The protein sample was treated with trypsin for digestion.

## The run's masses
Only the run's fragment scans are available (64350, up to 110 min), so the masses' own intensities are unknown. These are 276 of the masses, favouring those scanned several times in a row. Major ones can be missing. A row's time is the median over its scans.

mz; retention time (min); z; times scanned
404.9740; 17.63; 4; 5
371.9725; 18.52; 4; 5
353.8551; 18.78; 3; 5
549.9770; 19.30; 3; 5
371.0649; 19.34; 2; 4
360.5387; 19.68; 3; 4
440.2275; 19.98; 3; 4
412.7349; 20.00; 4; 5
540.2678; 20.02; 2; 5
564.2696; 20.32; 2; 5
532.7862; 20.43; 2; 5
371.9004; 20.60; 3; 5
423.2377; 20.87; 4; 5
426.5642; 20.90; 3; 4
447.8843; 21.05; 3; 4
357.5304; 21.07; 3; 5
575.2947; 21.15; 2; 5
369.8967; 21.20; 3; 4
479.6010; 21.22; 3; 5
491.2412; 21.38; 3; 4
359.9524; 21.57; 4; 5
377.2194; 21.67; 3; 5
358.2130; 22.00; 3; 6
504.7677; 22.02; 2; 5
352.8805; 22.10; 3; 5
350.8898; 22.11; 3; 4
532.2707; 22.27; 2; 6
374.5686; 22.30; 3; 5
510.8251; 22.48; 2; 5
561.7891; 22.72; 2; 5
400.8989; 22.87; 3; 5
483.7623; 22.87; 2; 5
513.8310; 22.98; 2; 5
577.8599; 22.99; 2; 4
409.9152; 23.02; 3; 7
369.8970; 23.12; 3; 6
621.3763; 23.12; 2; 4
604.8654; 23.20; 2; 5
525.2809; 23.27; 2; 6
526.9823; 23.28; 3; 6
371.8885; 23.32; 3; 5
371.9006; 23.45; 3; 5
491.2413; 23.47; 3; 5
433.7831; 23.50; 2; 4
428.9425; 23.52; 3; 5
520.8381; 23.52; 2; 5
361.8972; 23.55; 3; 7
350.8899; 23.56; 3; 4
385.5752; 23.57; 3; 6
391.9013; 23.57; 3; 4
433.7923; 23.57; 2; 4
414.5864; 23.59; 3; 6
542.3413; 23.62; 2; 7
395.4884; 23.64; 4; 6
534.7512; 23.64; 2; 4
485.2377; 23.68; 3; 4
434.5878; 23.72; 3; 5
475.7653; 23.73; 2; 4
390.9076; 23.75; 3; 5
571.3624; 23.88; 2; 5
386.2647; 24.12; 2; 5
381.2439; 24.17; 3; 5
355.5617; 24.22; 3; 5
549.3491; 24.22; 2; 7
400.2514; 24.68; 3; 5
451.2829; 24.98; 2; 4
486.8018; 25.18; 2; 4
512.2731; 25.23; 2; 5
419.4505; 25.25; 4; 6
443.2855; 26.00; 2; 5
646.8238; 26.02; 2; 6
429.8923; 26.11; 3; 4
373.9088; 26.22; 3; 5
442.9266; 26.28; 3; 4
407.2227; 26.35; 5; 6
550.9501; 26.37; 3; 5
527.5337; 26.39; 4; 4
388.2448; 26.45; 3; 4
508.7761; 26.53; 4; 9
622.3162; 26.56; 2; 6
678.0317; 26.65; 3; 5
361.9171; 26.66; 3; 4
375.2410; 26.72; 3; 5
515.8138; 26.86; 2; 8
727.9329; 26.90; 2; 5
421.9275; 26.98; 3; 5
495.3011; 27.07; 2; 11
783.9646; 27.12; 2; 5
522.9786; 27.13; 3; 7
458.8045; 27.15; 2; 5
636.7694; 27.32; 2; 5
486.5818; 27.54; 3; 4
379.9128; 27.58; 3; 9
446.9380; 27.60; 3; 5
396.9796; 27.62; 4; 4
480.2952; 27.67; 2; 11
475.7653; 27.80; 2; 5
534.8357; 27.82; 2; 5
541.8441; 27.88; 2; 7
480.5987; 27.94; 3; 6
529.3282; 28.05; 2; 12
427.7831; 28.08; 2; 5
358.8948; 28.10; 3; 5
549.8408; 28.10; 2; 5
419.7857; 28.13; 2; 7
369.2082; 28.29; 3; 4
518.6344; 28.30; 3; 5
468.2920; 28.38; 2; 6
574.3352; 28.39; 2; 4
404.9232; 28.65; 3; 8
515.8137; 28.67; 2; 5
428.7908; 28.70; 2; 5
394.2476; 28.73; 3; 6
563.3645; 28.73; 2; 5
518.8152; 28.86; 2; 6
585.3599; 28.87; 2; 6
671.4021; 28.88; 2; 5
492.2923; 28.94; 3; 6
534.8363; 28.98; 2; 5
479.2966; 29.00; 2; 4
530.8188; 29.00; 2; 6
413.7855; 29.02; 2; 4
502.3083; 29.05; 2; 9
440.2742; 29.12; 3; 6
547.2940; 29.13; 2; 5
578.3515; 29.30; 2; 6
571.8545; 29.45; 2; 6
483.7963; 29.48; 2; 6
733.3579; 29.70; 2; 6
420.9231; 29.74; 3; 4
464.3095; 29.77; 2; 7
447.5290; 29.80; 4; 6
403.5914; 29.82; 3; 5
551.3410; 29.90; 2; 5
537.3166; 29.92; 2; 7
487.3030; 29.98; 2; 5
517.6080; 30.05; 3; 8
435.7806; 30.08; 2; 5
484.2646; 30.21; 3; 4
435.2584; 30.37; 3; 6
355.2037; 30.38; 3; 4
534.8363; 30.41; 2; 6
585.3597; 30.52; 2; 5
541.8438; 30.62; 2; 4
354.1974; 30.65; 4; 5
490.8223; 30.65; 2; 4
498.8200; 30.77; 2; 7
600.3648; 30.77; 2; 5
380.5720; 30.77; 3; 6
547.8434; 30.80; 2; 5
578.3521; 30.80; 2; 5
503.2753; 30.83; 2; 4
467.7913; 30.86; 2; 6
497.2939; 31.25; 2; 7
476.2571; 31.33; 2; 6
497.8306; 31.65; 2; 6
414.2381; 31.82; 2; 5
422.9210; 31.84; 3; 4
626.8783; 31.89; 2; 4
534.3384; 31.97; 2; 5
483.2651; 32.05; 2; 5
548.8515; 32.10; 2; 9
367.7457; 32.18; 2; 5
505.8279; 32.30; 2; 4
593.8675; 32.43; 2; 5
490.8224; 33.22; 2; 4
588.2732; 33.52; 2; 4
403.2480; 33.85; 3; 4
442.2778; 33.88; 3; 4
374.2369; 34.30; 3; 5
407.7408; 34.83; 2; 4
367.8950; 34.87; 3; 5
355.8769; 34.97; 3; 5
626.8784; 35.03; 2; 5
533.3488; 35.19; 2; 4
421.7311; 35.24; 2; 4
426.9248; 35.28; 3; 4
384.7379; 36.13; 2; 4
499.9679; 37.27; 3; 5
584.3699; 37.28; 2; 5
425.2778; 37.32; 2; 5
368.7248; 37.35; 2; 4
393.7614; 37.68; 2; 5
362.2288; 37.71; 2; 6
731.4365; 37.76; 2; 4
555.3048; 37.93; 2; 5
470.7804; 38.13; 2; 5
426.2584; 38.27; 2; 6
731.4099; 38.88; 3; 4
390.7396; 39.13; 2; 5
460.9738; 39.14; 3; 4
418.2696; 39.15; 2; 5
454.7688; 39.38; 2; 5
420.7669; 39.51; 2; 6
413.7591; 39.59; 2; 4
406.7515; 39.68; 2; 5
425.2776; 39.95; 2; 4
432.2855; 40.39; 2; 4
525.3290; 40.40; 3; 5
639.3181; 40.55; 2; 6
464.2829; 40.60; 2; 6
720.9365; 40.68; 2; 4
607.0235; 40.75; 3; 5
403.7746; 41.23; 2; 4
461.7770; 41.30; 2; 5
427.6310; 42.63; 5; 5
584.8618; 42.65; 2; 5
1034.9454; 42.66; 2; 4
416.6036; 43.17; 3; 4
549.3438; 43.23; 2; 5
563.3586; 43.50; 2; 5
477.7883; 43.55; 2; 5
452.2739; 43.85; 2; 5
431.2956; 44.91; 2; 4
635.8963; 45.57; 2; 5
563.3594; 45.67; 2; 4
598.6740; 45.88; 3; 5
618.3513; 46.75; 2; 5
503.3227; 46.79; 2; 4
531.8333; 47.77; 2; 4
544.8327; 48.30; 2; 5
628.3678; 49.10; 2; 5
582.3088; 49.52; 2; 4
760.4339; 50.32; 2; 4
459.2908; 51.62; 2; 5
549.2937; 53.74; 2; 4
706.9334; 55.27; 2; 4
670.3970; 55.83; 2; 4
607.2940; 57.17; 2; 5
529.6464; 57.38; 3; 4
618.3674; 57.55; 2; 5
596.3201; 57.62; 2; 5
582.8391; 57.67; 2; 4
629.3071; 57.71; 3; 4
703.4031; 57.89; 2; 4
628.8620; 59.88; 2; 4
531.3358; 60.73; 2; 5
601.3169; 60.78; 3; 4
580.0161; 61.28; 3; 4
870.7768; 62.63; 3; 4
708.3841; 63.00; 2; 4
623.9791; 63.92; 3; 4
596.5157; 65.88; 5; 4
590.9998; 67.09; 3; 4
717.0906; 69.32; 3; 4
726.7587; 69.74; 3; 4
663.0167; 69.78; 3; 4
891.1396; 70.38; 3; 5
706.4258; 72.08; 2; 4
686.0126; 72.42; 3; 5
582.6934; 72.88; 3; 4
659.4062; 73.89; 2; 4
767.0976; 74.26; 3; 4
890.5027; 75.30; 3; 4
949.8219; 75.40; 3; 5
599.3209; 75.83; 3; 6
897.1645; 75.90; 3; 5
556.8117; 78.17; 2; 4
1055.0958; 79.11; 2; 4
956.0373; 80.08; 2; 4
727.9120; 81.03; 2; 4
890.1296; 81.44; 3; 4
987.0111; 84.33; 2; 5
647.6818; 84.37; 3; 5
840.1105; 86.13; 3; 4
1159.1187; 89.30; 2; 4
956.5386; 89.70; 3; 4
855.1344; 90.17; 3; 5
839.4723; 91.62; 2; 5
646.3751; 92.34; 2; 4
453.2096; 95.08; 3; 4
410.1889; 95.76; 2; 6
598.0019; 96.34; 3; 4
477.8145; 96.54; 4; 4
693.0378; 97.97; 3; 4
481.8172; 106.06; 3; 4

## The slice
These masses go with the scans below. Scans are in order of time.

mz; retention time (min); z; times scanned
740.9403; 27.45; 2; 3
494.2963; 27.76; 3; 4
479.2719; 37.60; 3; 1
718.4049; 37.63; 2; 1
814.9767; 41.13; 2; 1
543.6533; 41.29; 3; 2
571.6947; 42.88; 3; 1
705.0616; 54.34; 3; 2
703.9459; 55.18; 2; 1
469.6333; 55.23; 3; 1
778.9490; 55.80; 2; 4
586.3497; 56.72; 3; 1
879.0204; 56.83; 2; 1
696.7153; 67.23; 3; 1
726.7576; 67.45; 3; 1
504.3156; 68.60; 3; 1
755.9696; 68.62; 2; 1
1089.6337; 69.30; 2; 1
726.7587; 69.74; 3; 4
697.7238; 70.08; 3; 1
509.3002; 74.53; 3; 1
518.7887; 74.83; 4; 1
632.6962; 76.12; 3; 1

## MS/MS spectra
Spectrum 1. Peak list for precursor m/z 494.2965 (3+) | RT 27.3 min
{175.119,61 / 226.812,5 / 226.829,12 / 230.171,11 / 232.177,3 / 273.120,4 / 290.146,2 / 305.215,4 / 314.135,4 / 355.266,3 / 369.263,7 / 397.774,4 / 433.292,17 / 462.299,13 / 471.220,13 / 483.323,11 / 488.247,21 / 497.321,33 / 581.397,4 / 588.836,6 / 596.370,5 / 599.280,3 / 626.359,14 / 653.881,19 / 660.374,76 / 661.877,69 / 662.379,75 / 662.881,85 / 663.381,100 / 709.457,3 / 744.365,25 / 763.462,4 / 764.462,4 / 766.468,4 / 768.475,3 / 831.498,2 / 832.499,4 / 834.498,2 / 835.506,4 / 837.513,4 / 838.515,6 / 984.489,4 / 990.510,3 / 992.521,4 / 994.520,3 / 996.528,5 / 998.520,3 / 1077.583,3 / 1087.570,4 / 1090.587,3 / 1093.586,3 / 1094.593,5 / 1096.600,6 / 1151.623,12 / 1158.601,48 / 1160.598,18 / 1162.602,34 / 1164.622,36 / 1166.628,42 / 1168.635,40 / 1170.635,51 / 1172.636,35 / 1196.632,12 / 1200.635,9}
Suggested sequence: [TMTpro]-K[TMTpro]GAQPTDR
P(correct): 99%
Identified fragments: y1 = 175.119 | y2 = 290.146 | y4 = 488.247 | y7 = 744.365 | b1 2+ = 369.263 | b2 2+ = 397.774 | b3 2+ = 433.292 | b4 2+ = 497.321 | b6 2+ = 596.370 | b7 2+ = 653.881 | y2-NH3 = 273.120 | y4-NH3 = 471.220 | y5-NH3 = 599.280 | cleaved tag = 305.215

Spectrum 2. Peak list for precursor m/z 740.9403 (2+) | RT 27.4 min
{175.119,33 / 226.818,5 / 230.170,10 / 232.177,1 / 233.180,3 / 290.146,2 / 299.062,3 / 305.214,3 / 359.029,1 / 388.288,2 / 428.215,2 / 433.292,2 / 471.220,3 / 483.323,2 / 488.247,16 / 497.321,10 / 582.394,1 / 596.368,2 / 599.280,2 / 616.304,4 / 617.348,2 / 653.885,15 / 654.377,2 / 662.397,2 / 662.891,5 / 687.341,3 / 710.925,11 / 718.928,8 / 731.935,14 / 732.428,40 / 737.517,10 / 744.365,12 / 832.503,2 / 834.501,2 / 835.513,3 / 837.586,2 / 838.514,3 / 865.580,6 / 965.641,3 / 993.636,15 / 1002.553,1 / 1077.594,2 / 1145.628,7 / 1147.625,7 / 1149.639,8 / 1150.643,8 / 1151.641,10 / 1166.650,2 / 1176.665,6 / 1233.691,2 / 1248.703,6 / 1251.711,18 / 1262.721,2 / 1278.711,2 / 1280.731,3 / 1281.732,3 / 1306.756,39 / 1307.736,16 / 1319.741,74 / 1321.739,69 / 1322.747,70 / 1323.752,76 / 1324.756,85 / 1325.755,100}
Same neutral mass as scan 1, in a different charge state and at about the same time. The peaks in common include scan 1's b4 2+, b6 2+, b7 2+, y1, y2, y4 and y7.
Suggested sequence: [TMTpro]-K[TMTpro]GAQPTDR
P(correct): 98%
Identified fragments: y1 = 175.119 | y2 = 290.146 | y4 = 488.247 | y5 = 616.304 | y6 = 687.341 | y7 = 744.365 | b1 = 737.517 | b3 = 865.580 | b4 = 993.636 | b4 2+ = 497.321 | b6 2+ = 596.368 | b7 = 1306.756 | b7 2+ = 653.885 | y4-NH3 = 471.220 | y5-NH3 = 599.280 | a3 = 837.586 | a4 = 965.641 | precursor-H2O 2+ = 731.935 | precursor-NH3 2+ = 732.428 | cleaved tag = 305.214

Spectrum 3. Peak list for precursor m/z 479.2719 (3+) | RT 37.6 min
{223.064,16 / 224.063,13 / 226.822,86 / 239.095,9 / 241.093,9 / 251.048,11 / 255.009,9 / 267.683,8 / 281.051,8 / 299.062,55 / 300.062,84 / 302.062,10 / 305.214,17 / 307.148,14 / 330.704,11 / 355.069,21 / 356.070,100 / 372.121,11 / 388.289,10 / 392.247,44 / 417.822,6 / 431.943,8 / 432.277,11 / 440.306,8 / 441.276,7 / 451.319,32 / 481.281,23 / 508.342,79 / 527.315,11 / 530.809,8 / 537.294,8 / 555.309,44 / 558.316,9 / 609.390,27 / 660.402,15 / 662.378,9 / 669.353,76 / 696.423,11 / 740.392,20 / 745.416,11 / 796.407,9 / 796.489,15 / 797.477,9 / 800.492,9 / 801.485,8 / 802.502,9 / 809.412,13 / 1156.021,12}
Suggested sequence: [TMTpro]-SYNASTGK[TMTpro]
P(correct): 99%
Identified fragments: y1 = 451.319 | y2 = 508.342 | y3 = 609.390 | y4 = 696.423 | b1 = 392.247 | b2 = 555.309 | b3 = 669.353 | b4 = 740.392 | b5-H2O = 809.412 | a2 = 527.315 | cleaved tag = 305.214

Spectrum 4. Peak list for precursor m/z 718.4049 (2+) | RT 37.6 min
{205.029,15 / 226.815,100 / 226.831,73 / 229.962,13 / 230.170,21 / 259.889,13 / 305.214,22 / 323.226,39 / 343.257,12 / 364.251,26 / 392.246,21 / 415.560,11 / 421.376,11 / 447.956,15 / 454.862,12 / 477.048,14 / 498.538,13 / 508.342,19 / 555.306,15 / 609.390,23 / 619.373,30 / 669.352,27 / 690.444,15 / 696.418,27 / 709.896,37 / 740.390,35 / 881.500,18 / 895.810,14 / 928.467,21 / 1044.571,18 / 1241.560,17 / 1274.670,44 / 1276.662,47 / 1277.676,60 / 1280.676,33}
Same neutral mass as scan 3, at another charge and at about the same time. The peaks in common include that scan's b1, b2, b3, b4, y2, y3 and y4.
Suggested sequence: [TMTpro]-SYNASTGK[TMTpro]
P(correct): 99%
Identified fragments: y2 = 508.342 | y3 = 609.390 | y4 = 696.418 | y6 = 881.500 | y7 = 1044.571 | b1 = 392.246 | b2 = 555.306 | b3 = 669.352 | b4 = 740.390 | b6 = 928.467 | a1 = 364.251 | precursor-NH3 2+ = 709.896 | cleaved tag = 305.214

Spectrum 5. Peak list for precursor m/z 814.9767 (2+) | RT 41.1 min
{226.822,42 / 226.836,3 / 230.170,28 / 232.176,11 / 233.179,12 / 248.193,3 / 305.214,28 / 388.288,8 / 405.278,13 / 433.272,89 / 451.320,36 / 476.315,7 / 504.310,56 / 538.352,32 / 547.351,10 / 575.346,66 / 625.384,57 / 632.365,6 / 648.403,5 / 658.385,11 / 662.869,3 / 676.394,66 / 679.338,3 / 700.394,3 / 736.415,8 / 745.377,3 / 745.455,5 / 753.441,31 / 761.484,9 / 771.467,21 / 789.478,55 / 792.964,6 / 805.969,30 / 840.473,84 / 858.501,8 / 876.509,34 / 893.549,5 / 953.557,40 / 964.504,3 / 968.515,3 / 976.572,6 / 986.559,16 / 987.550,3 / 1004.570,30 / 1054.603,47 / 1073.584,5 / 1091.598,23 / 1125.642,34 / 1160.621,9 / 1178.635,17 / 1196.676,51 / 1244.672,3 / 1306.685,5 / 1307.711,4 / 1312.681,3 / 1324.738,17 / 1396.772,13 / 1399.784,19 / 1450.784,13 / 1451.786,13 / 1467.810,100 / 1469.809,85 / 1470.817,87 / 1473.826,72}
Suggested sequence: [TMTpro]-QAATLSQSSK[TMTpro]
P(correct): 99%
Identified fragments: y1 = 451.320 | y2 = 538.352 | y3 = 625.384 | y4 = 753.441 | y5 = 840.473 | y6 = 953.557 | y7 = 1054.603 | y8 = 1125.642 | y9 = 1196.676 | b1 = 433.272 | b2 = 504.310 | b3 = 575.346 | b4 = 676.394 | b5 = 789.478 | b6 = 876.509 | b7 = 1004.570 | b8 = 1091.598 | b9 = 1178.635 | y4-NH3 = 736.415 | b4-H2O = 658.385 | b5-H2O = 771.467 | b6-H2O = 858.501 | b7-H2O = 986.559 | b7-NH3 = 987.550 | b8-H2O = 1073.584 | b9-H2O = 1160.621 | a1 = 405.278 | a2 = 476.315 | a3 = 547.351 | a4 = 648.403 | a5 = 761.484 | a7 = 976.572 | precursor-H2O 2+ = 805.969 | cleaved tag = 305.214

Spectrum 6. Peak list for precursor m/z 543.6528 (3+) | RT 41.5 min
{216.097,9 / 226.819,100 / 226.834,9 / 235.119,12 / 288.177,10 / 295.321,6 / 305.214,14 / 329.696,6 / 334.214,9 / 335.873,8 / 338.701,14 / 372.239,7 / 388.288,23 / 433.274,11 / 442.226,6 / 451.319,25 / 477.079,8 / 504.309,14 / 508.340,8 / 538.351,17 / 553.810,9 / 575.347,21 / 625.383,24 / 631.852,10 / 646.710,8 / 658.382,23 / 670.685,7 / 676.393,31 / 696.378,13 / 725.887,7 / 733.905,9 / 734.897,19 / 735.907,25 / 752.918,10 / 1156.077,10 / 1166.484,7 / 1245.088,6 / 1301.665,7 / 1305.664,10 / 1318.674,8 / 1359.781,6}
The same neutral mass as scan 5, at another charge and at about the same time. The peaks in common include scan 5's b1, b2, b3, b4, y1, y2 and y3.
Suggested sequence: [TMTpro]-QAATLSQSSK[TMTpro]
P(correct): 99%
Identified fragments: y1 = 451.319 | y2 = 538.351 | y3 = 625.383 | b1 = 433.274 | b2 = 504.309 | b3 = 575.347 | b4 = 676.393 | b4-H2O = 658.382 | cleaved tag = 305.214

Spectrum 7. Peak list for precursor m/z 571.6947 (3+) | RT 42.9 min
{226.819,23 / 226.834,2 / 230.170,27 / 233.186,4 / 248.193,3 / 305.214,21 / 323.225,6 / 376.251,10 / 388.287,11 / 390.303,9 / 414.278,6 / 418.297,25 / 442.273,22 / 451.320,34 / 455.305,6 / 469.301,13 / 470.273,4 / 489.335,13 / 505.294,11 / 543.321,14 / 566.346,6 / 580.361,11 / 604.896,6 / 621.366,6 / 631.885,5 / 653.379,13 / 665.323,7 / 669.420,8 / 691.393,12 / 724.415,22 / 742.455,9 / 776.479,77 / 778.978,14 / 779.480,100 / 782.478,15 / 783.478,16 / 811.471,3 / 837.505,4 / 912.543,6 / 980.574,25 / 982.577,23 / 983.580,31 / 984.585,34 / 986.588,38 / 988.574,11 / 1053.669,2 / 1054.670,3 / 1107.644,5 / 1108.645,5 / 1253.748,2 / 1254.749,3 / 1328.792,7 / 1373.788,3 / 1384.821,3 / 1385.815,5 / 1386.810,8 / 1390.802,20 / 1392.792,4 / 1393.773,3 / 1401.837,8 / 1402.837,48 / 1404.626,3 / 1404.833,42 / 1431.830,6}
Suggested sequence: [TMTpro]-AQ[Deamidated]K[TMTpro]PVEK[TMTpro]
P(correct): 98%
Identified fragments: y1 = 451.320 | y2 = 580.361 | y4 = 776.479 | y5 2+ = 604.896 | y6 2+ = 669.420 | b1 = 376.251 | b2 = 505.294 | b3 2+ = 469.301 | b6 2+ = 631.885 | cleaved tag = 305.214

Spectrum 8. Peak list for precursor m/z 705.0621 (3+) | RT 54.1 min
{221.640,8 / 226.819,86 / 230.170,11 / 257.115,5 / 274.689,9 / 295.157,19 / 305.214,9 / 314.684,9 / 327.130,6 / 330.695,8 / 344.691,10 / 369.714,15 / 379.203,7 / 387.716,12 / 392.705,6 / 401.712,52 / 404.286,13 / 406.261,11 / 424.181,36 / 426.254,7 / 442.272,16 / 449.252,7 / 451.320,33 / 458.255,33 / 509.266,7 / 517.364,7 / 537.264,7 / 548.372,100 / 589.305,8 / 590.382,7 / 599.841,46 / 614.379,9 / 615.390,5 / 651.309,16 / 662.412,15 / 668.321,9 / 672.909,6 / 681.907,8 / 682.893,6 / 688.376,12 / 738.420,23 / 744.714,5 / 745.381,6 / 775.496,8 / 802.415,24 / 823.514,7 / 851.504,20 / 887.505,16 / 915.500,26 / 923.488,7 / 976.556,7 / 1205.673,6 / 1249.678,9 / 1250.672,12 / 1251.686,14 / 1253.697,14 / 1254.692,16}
Suggested sequence: [TMTpro]-HM[Oxidation]VNLPPNDLNPK[TMTpro]
P(correct): 99%
Identified fragments: y1 = 451.320 | y2 = 548.372 | y2 2+ = 274.689 | y3 = 662.412 | y4 = 775.496 | y8 2+ = 599.841 | b1 = 442.272 | b1 2+ = 221.640 | b2 = 589.305 | b2 2+ = 295.157 | b3 = 688.376 | b3 2+ = 344.691 | b4 = 802.415 | b4 2+ = 401.712 | b5 = 915.500 | b5 2+ = 458.255 | b4-CH4SO = 738.420 | b4-H2O 2+ = 392.705 | b5-CH4SO = 851.504 | b5-H2O 2+ = 449.252 | a5 = 887.505 | int. PND = 327.130 | int. PPND = 424.181 | int. PPNDL = 537.264 | int. PPNDLN = 651.309 | cleaved tag = 305.214

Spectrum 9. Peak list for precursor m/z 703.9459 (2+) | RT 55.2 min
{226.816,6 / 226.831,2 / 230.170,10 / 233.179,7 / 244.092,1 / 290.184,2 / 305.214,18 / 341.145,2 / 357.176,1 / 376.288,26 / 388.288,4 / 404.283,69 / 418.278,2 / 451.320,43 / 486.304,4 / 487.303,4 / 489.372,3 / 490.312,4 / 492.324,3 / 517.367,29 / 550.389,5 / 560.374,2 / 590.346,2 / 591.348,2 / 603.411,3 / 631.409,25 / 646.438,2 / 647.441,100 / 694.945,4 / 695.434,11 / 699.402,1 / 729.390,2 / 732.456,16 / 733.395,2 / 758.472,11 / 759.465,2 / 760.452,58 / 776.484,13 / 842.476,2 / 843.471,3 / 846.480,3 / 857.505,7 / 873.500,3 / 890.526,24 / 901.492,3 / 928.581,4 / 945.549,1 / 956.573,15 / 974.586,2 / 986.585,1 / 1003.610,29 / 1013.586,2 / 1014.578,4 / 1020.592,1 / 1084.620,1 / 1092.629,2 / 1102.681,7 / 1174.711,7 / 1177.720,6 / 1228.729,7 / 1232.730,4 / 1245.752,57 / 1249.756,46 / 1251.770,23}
Suggested sequence: [TMTpro]-VINEPVK[TMTpro]
P(correct): 99%
Identified fragments: y1 = 451.320 | y2 = 550.389 | y3 = 647.441 | y4 = 776.484 | y5 = 890.526 | y6 = 1003.610 | b1 = 404.283 | b2 = 517.367 | b3 = 631.409 | b4 = 760.452 | b5 = 857.505 | b6 = 956.573 | y4-H2O = 758.472 | y5-NH3 = 873.500 | y6-NH3 = 986.585 | a1 = 376.288 | a2 = 489.372 | a3 = 603.411 | a4 = 732.456 | a6 = 928.581 | precursor-H2O 2+ = 694.945 | precursor-NH3 2+ = 695.434 | int. NE = 244.092 | int. NEP = 341.145 | int. INE = 357.176 | cleaved tag = 305.214

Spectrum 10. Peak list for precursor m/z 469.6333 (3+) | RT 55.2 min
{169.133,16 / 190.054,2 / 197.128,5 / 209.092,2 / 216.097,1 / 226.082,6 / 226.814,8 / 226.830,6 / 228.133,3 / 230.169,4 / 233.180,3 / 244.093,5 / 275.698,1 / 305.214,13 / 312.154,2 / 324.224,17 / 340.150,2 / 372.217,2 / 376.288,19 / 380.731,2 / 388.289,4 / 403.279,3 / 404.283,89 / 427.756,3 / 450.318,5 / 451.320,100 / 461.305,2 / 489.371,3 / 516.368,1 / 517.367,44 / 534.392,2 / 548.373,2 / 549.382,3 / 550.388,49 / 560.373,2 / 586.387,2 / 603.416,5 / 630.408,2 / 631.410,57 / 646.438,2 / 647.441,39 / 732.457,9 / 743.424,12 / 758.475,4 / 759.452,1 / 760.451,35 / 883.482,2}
The same neutral mass as scan 9, at another charge and at about the same time. Shared peaks include scan 9's b1, b2, b3, b4, y1, y2 and y3.
Suggested sequence: [TMTpro]-VINEPVK[TMTpro]
P(correct): 98%
Identified fragments: y1 = 451.320 | y2 = 550.388 | y2 2+ = 275.698 | y3 = 647.441 | y3 2+ = 324.224 | b1 = 404.283 | b2 = 517.367 | b3 = 631.410 | b4 = 760.451 | y3-NH3 = 630.408 | y4-H2O = 758.475 | y4-NH3 = 759.452 | b4-NH3 = 743.424 | a1 = 376.288 | a2 = 489.371 | a3 = 603.416 | a4 = 732.457 | int. PV-CO = 169.133 | int. PV = 197.128 | int. NE-CO = 216.097 | int. NE-H2O = 226.082 | int. IN = 228.133 | int. NE = 244.093 | cleaved tag = 305.214

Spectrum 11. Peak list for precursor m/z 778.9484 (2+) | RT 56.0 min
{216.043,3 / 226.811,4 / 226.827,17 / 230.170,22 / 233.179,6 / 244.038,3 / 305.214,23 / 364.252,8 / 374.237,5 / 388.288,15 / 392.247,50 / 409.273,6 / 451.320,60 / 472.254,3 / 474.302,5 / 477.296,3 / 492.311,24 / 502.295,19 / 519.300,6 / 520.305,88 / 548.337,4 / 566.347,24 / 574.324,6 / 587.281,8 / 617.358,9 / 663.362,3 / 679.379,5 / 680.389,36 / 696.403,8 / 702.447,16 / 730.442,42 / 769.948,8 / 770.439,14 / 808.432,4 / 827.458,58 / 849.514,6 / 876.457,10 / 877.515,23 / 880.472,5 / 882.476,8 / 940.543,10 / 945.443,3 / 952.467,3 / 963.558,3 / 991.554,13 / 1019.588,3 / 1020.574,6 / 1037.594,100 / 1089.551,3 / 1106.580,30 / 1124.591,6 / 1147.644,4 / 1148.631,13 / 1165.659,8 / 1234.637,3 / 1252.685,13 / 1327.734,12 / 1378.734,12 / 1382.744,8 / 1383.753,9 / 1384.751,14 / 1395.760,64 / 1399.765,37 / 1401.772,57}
Suggested sequence: [TMTpro]-SQPIFNDK[TMTpro]
P(correct): 99%
Identified fragments: y1 = 451.320 | y2 = 566.347 | y3 = 680.389 | y4 = 827.458 | y5 = 940.543 | y6 = 1037.594 | y6 2+ = 519.300 | y7 = 1165.659 | b1 = 392.247 | b2 = 520.305 | b3 = 617.358 | b4 = 730.442 | b5 = 877.515 | b6 = 991.554 | b7 = 1106.580 | y2-H2O = 548.337 | y3-NH3 = 663.362 | y6-H2O = 1019.588 | y6-NH3 = 1020.574 | y7-H2O = 1147.644 | y7-NH3 = 1148.631 | y7-H2O 2+ = 574.324 | b2-H2O = 502.295 | b7-NH3 = 1089.551 | a1 = 364.252 | a2 = 492.311 | a4 = 702.447 | a5 = 849.514 | a6 = 963.558 | precursor-H2O 2+ = 769.948 | precursor-NH3 2+ = 770.439 | int. PIFN = 472.254 | int. PIFND = 587.281 | cleaved tag = 305.214

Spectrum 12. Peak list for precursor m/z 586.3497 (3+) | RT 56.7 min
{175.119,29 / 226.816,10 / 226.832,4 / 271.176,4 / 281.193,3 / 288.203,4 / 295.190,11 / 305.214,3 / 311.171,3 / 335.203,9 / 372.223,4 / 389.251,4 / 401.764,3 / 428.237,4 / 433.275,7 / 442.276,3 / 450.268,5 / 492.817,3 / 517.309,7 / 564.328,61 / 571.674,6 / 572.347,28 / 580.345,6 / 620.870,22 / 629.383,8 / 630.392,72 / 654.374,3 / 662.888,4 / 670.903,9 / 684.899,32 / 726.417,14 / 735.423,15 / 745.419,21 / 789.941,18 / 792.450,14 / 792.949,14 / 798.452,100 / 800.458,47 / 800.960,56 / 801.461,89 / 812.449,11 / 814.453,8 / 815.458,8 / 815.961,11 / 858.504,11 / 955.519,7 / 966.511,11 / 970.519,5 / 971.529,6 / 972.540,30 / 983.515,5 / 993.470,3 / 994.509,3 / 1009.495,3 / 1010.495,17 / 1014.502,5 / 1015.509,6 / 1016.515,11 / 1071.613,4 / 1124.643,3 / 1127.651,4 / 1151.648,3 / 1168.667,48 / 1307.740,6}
Suggested sequence: [TMTpro]-QRPVNLDLQTIR
P(correct): 99%
Identified fragments: y1 = 175.119 | y2 = 288.203 | y3 = 389.251 | y4 = 517.309 | y5 = 630.392 | y6 = 745.419 | y7 = 858.504 | y8 = 972.540 | y9 = 1071.613 | y10 = 1168.667 | y11 2+ = 662.888 | b1 = 433.275 | b2 2+ = 295.190 | b5 2+ = 450.268 | b7 = 1127.651 | b7 2+ = 564.328 | b8 2+ = 620.870 | b9 2+ = 684.899 | b10 2+ = 735.423 | y2-NH3 = 271.176 | y3-NH3 = 372.223 | y8-NH3 = 955.519 | y10-NH3 = 1151.648 | y11-NH3 = 1307.740 | y11-NH3 2+ = 654.374 | b2-NH3 = 572.347 | b3-NH3 2+ = 335.203 | b10-H2O 2+ = 726.417 | precursor-H2O 3+ = 580.345 | int. PVN = 311.171 | cleaved tag = 305.214

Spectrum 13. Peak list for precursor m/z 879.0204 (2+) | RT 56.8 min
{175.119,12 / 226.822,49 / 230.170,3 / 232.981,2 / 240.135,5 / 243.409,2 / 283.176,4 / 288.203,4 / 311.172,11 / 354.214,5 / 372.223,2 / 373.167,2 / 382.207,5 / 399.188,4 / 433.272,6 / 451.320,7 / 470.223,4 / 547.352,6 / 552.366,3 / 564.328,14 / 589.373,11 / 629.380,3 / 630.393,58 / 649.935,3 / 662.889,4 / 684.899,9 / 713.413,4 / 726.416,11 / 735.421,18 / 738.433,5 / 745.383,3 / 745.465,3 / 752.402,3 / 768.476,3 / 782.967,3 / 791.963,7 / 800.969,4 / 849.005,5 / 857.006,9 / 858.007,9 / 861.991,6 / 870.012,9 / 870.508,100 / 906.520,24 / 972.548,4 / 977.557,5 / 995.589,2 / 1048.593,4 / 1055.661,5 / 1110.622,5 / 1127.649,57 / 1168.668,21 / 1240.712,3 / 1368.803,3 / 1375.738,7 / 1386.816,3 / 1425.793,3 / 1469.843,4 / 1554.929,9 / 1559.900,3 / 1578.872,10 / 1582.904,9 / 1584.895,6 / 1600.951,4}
The same neutral mass as scan 12, in a different charge state and at about the same time. The peaks in common include that scan's b9 2+, b10 2+, y1, y2, y5, y8, y10 and y11 2+.
Suggested sequence: [TMTpro]-QRPVNLDLQTIR
P(correct): 99%
Identified fragments: y1 = 175.119 | y2 = 288.203 | y5 = 630.393 | y8 = 972.548 | y10 = 1168.668 | y11 2+ = 662.889 | b1 = 433.272 | b2 = 589.373 | b7 = 1127.649 | b7 2+ = 564.328 | b9 = 1368.803 | b9 2+ = 684.899 | b10 = 1469.843 | b10 2+ = 735.421 | b11 2+ = 791.963 | y3-NH3 = 372.223 | b4-NH3 = 768.476 | b6-NH3 = 995.589 | b7-NH3 = 1110.622 | b10-H2O 2+ = 726.416 | b11-H2O 2+ = 782.967 | precursor-H2O 2+ = 870.012 | precursor-NH3 2+ = 870.508 | int. PVN = 311.172

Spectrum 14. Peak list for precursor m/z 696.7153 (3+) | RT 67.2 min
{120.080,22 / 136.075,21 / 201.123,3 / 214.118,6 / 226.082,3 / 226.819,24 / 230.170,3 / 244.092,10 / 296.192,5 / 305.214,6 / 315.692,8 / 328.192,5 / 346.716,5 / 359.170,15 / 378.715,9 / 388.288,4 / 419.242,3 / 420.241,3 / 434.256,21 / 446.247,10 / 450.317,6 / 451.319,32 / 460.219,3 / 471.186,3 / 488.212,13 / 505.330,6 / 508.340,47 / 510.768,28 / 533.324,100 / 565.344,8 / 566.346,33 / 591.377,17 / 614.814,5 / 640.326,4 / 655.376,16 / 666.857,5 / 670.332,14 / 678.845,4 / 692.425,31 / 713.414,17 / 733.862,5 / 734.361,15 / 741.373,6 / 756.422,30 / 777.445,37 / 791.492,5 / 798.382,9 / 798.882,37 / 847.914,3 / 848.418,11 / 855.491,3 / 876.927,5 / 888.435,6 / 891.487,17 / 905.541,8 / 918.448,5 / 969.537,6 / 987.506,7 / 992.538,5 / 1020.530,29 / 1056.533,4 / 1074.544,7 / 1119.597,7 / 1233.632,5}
Suggested sequence: [TMTpro]-EVPFNEVNVTM[Oxidation]GK[TMTpro]
P(correct): 99%
Identified fragments: y1 = 451.319 | y2 = 508.340 | y3 = 655.376 | y3 2+ = 328.192 | y4 = 756.422 | y4 2+ = 378.715 | y5 = 855.491 | y6 = 969.537 | b1 = 434.256 | b2 = 533.324 | b4 = 777.445 | b5 = 891.487 | b6 = 1020.530 | b7 = 1119.597 | b8 = 1233.632 | y3-CH4SO = 591.377 | y3-CH4SO 2+ = 296.192 | y4-CH4SO = 692.425 | y4-CH4SO 2+ = 346.716 | y5-CH4SO = 791.492 | y5-H2O 2+ = 419.242 | y6-CH4SO = 905.541 | a2 = 505.330 | a6 = 992.538 | int. VT = 201.123 | int. VN = 214.118 | int. NE-H2O = 226.082 | int. NE = 244.092 | int. PFN = 359.170 | int. PFNE = 488.212 | F immonium = 120.080 | cleaved tag = 305.214
Probably co-isolated: [TMTpro]-DGYTFVSHQQEVGTGYFDK[TMTpro] (4+), giving y2 = 566.346 | b3 = 640.326 | y3 = 713.414 | b4 = 741.373 | b5 = 888.435 | b6 = 987.506 | b7 = 1074.544

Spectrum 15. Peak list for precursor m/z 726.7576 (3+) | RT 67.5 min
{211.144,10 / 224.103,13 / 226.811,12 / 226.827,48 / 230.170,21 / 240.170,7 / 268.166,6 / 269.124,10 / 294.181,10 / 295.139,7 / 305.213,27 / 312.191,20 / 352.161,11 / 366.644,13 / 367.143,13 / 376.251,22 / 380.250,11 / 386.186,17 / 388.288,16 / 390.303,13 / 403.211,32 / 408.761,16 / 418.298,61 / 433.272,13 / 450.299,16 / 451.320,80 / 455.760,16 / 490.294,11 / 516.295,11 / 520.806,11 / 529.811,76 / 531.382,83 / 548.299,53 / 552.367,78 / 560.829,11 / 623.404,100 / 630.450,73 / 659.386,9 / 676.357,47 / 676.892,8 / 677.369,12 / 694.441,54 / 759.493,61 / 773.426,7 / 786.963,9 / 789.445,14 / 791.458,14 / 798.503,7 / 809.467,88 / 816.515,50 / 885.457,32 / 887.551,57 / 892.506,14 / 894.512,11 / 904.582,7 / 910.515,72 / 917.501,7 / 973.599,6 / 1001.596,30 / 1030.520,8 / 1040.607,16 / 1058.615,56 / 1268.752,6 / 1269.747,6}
Suggested sequence: [TMTpro]-IIVEGANGPITN[Deamidated]AATK[TMTpro]
P(correct): 99%
Identified fragments: y1 = 451.320 | y2 = 552.367 | y3 = 623.404 | y4 = 694.441 | y5 = 809.467 | y6 = 910.515 | y6 2+ = 455.760 | y8 2+ = 560.829 | b1 = 418.298 | b2 = 531.382 | b3 = 630.450 | b4 = 759.493 | b5 = 816.515 | b6 = 887.551 | b7 = 1001.596 | b8 = 1058.615 | b10 = 1268.752 | y5-H2O = 791.458 | y6-H2O = 892.506 | b5-H2O = 798.503 | b8-H2O = 1040.607 | a1 = 390.303 | a7 = 973.599 | int. PI = 211.144 | int. GPI = 268.166 | int. NGP = 269.124 | int. PIT-H2O = 294.181 | int. PIT = 312.191 | cleaved tag = 305.213 | b10 iso1 = 1269.747

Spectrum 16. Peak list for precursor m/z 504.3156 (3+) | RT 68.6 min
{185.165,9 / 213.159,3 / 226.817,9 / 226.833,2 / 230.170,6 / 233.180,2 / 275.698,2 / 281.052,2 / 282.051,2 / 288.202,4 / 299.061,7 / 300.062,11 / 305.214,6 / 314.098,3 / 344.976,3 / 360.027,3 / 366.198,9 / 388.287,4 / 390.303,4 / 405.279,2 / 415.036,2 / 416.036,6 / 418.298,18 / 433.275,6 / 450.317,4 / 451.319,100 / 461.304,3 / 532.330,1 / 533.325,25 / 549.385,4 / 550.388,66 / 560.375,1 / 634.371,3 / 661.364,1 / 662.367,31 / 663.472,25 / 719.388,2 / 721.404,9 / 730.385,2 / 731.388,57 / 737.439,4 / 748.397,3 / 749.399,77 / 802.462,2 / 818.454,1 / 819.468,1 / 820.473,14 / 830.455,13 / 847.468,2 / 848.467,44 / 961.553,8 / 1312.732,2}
Suggested sequence: [TMTpro]-IDESVLVK[TMTpro]
P(correct): 99%
Identified fragments: y1 = 451.319 | y2 = 550.388 | y2 2+ = 275.698 | y3 = 663.472 | b1 = 418.298 | b2 = 533.325 | b3 = 662.367 | b4 = 749.399 | b5 = 848.467 | b6 = 961.553 | b4-H2O = 731.388 | b5-H2O = 830.455 | a1 = 390.303 | a3 = 634.371 | a4 = 721.404 | a5 = 820.473 | int. VL-CO = 185.165 | int. VL = 213.159 | cleaved tag = 305.214

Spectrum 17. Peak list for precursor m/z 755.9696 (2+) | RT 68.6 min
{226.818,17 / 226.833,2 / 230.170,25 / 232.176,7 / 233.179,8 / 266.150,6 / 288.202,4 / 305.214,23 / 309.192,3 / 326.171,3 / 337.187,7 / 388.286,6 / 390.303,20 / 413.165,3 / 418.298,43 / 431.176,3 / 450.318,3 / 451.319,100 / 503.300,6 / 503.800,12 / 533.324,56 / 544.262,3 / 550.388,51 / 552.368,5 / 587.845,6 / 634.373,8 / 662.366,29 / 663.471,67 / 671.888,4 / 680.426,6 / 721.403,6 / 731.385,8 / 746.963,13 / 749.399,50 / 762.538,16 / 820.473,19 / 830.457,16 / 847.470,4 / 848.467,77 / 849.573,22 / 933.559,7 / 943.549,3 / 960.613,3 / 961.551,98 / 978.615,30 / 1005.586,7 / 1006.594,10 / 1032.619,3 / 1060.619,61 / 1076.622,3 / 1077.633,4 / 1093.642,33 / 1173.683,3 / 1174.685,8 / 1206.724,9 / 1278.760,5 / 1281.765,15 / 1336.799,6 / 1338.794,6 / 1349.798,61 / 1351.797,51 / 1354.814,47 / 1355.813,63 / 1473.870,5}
The same neutral mass as scan 16, at another charge and at about the same time. The peaks in common include that scan's b2, b3, b4, b5, b6, y1, y2 and y3.
Suggested sequence: [TMTpro]-IDESVLVK[TMTpro]
P(correct): 99%
Identified fragments: y1 = 451.319 | y2 = 550.388 | y3 = 663.471 | y4 = 762.538 | y5 = 849.573 | y6 = 978.615 | y7 = 1093.642 | b1 = 418.298 | b2 = 533.324 | b3 = 662.366 | b4 = 749.399 | b5 = 848.467 | b6 = 961.551 | b7 = 1060.619 | y7-NH3 = 1076.622 | b4-H2O = 731.385 | b5-H2O = 830.457 | b6-H2O = 943.549 | a1 = 390.303 | a3 = 634.373 | a4 = 721.403 | a5 = 820.473 | a6 = 933.559 | a7 = 1032.619 | precursor-H2O 2+ = 746.963 | int. DESV = 431.176 | cleaved tag = 305.214 | y7-NH3 iso1 = 1077.633

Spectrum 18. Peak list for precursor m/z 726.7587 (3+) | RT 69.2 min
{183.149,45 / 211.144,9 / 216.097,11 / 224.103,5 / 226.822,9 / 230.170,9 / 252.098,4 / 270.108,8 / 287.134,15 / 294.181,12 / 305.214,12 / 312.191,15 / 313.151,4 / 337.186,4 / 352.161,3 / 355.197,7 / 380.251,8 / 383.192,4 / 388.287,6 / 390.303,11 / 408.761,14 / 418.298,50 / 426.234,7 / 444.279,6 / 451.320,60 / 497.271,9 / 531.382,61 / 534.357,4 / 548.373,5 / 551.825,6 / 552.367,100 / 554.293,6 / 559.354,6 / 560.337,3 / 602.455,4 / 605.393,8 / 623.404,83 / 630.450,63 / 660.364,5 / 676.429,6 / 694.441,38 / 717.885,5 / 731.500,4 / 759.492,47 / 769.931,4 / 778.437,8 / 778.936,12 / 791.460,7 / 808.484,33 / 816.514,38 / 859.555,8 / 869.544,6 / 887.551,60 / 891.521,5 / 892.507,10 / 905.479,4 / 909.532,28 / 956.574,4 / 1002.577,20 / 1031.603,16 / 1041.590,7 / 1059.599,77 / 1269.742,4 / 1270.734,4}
The same precursor as scan 15, but 2 min later. A modification may sit on another residue here, which would move the fragments between the two sites. Recurring here: that scan's b3, b4, b5, b6, y1, y2, y3 and y4.
Suggested sequence: [TMTpro]-IIVEGAN[Deamidated]GPITNAATK[TMTpro]
P(correct): 99%
Identified fragments: y1 = 451.320 | y2 = 552.367 | y3 = 623.404 | y4 = 694.441 | y5 = 808.484 | y6 = 909.532 | y8 2+ = 560.337 | b1 = 418.298 | b2 = 531.382 | b3 = 630.450 | b4 = 759.492 | b5 = 816.514 | b6 = 887.551 | b7 = 1002.577 | b8 = 1059.599 | b10 = 1269.742 | y2-H2O = 534.357 | y3-H2O = 605.393 | y4-H2O = 676.429 | y5-NH3 = 791.460 | y6-H2O = 891.521 | y6-NH3 = 892.507 | y8-NH3 2+ = 551.825 | b6-H2O = 869.544 | b8-H2O = 1041.590 | a1 = 390.303 | a3 = 602.455 | a4 = 731.500 | a6 = 859.555 | a8 = 1031.603 | int. PI-CO = 183.149 | int. PI = 211.144 | int. TN = 216.097 | int. N[Deamidated]GP = 270.108 | int. TNA = 287.134 | int. PIT-H2O = 294.181 | int. PIT = 312.191 | int. N[Deamidated]GPI = 383.192 | int. PITN = 426.234 | int. PITNA = 497.271 | cleaved tag = 305.214 | b10 iso1 = 1270.734

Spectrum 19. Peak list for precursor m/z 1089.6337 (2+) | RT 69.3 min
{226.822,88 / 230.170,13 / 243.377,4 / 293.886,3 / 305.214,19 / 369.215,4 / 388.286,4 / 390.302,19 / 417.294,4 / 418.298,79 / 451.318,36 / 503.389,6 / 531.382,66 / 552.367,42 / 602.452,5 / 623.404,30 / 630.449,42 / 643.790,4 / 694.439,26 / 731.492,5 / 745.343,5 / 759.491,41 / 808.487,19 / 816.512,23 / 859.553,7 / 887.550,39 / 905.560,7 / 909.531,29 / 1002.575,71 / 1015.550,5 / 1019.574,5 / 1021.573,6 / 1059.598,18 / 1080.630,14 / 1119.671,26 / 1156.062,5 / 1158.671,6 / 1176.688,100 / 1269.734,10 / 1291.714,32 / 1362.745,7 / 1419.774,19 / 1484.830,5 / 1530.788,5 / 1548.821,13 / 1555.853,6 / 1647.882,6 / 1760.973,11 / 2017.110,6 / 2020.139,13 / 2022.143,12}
The same neutral mass as scan 18, in a different charge state and at about the same time. Shared peaks include that scan's b8, b10, y1, y2, y3, y4, y5 and y6.
Suggested sequence: [TMTpro]-IIVEGAN[Deamidated]GPITNAATK[TMTpro]
P(correct): 99%
Identified fragments: y1 = 451.318 | y2 = 552.367 | y3 = 623.404 | y4 = 694.439 | y5 = 808.487 | y6 = 909.531 | y8 = 1119.671 | y9 = 1176.688 | y10 = 1291.714 | y11 = 1362.745 | y12 = 1419.774 | y13 = 1548.821 | y14 = 1647.882 | y15 = 1760.973 | b1 = 418.298 | b2 = 531.382 | b3 = 630.449 | b4 = 759.491 | b5 = 816.512 | b6 = 887.550 | b7 = 1002.575 | b8 = 1059.598 | b10 = 1269.734 | b12 = 1484.830 | b13 = 1555.853 | y9-H2O = 1158.671 | a1 = 390.302 | a2 = 503.389 | a3 = 602.452 | a4 = 731.492 | a6 = 859.553 | precursor-H2O 2+ = 1080.630 | int. GPIT = 369.215 | cleaved tag = 305.214

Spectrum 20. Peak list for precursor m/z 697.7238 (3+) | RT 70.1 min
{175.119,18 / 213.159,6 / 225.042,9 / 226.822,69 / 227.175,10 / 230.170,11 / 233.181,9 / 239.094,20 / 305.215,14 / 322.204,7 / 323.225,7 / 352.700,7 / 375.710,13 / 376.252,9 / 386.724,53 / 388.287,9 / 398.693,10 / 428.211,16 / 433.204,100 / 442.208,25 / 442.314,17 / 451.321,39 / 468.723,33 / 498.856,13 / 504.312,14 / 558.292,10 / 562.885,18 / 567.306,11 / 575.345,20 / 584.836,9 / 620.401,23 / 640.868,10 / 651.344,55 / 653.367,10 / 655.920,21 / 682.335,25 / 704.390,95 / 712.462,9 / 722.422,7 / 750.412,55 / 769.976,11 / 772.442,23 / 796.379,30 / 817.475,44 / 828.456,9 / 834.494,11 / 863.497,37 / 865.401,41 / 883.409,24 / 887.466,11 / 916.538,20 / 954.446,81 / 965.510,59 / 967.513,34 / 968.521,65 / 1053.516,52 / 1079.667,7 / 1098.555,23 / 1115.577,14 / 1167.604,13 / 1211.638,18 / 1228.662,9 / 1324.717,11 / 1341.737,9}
Suggested sequence: [TMTpro]-MTNVLIVEDEQAIRR
P(correct): 99%
Identified fragments: y1 = 175.119 | y5 2+ = 322.204 | y6 = 772.442 | y6 2+ = 386.724 | y7 = 887.466 | y9 = 1115.577 | y9 2+ = 558.292 | y10 = 1228.662 | y11 = 1341.737 | y14 2+ = 828.456 | b3 = 651.344 | b4 = 750.412 | b5 = 863.497 | y9-NH3 = 1098.555 | y10-NH3 = 1211.638 | y11-NH3 = 1324.717 | a4 = 722.422 | cleaved tag = 305.215
Probably co-isolated: [TMTpro]-AAGAELVGM[Oxidation]EDLADQIK[TMTpro]K[TMTpro] (4+), giving y1 = 451.321 | b3 = 504.312 | b4 = 575.345 | b5 = 704.390 | b6 = 817.475 | b7 = 916.538

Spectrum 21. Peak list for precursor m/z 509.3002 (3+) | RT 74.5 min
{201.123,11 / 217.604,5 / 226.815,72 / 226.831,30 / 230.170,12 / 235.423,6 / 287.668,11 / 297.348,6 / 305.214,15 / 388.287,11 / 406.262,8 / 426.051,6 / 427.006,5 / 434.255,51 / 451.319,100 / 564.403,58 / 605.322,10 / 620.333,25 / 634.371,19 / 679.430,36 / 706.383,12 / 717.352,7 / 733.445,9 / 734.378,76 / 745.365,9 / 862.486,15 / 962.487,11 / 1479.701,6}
Suggested sequence: [TMTpro]-EWNIDLK[TMTpro]
P(correct): 98%
Identified fragments: y1 = 451.319 | y2 = 564.403 | y3 = 679.430 | b1 = 434.255 | b2 = 620.333 | b3 = 734.378 | b5 = 962.487 | b3-NH3 = 717.352 | a1 = 406.262 | a3 = 706.383 | cleaved tag = 305.214

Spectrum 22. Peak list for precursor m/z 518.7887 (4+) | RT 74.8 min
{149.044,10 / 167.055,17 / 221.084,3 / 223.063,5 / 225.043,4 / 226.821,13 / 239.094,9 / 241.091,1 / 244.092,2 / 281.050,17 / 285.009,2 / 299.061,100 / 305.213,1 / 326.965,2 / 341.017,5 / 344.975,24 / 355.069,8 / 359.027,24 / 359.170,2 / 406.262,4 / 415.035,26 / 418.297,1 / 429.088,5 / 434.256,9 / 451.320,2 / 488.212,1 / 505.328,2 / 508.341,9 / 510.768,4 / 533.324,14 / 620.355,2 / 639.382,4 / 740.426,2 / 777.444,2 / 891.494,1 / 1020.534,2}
Compared with scan 14, the neutral mass is about 16.00 Da lighter. Recurring here: that scan's b1, b2, b4, b5, b6, y1 and y2. Moved by the same mass: that scan's y3 to 639.382, y4 to 740.426.
Suggested sequence: [TMTpro]-EVPFNEVNVTMGK[TMTpro]
P(correct): 99%
Identified fragments: y1 = 451.320 | y2 = 508.341 | y3 = 639.382 | y4 = 740.426 | b1 = 434.256 | b2 = 533.324 | b4 = 777.444 | b5 = 891.494 | b6 = 1020.534 | a1 = 406.262 | a2 = 505.328 | cleaved tag = 305.213

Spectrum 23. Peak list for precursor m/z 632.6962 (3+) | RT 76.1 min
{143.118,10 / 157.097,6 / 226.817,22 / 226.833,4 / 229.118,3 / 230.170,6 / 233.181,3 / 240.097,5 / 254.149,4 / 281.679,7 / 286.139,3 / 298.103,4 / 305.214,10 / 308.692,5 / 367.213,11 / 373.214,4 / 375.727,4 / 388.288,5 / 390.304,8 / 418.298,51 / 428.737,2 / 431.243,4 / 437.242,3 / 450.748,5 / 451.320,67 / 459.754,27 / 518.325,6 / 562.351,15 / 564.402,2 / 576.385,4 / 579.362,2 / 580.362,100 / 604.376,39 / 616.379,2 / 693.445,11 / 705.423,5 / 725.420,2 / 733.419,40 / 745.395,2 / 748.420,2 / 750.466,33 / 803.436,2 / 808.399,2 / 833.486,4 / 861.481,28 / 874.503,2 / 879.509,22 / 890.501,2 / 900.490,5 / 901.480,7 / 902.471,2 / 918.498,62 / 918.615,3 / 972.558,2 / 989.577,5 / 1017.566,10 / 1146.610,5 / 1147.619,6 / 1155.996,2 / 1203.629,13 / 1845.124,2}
Suggested sequence: [TMTpro]-LWEQGVEGIEK[TMTpro]
P(correct): 99%
Identified fragments: y1 = 451.320 | y2 = 580.362 | y3 = 693.445 | y4 = 750.466 | y5 = 879.509 | b1 = 418.298 | b2 = 604.376 | b3 = 733.419 | b4 = 861.481 | b5 = 918.498 | b6 = 1017.566 | b7 = 1146.610 | b8 = 1203.629 | y2-H2O = 562.351 | y2-H2O 2+ = 281.679 | b5-H2O = 900.490 | b5-NH3 = 901.480 | a1 = 390.304 | a2 = 576.385 | a3 = 705.423 | a4 = 833.486 | a5 = 890.501 | a6 = 989.577 | int. GV = 157.097 | int. VE = 229.118 | int. GVE = 286.139 | cleaved tag = 305.214 | b7 iso1 = 1147.619

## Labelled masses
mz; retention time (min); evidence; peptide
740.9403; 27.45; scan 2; [TMTpro]-K[TMTpro]GAQPTDR
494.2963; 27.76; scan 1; [TMTpro]-K[TMTpro]GAQPTDR
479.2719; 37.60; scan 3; [TMTpro]-SYNASTGK[TMTpro]
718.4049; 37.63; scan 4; [TMTpro]-SYNASTGK[TMTpro]
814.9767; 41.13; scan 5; [TMTpro]-QAATLSQSSK[TMTpro]
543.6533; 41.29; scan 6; [TMTpro]-QAATLSQSSK[TMTpro]
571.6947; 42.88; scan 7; [TMTpro]-AQ[Deamidated]K[TMTpro]PVEK[TMTpro]
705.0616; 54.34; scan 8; [TMTpro]-HM[Oxidation]VNLPPNDLNPK[TMTpro]
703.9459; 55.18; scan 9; [TMTpro]-VINEPVK[TMTpro]
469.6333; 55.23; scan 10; [TMTpro]-VINEPVK[TMTpro]
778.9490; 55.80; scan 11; [TMTpro]-SQPIFNDK[TMTpro]
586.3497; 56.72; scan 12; [TMTpro]-QRPVNLDLQTIR
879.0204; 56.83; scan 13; [TMTpro]-QRPVNLDLQTIR
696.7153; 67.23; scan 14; [TMTpro]-EVPFNEVNVTM[Oxidation]GK[TMTpro]
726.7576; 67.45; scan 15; [TMTpro]-IIVEGANGPITN[Deamidated]AATK[TMTpro]
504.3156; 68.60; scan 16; [TMTpro]-IDESVLVK[TMTpro]
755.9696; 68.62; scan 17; [TMTpro]-IDESVLVK[TMTpro]
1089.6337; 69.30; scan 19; [TMTpro]-IIVEGAN[Deamidated]GPITNAATK[TMTpro]
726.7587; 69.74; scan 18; [TMTpro]-IIVEGAN[Deamidated]GPITNAATK[TMTpro]
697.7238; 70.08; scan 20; [TMTpro]-MTNVLIVEDEQAIRR
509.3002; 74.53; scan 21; [TMTpro]-EWNIDLK[TMTpro]
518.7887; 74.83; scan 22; [TMTpro]-EVPFNEVNVTMGK[TMTpro]
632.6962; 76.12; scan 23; [TMTpro]-LWEQGVEGIEK[TMTpro]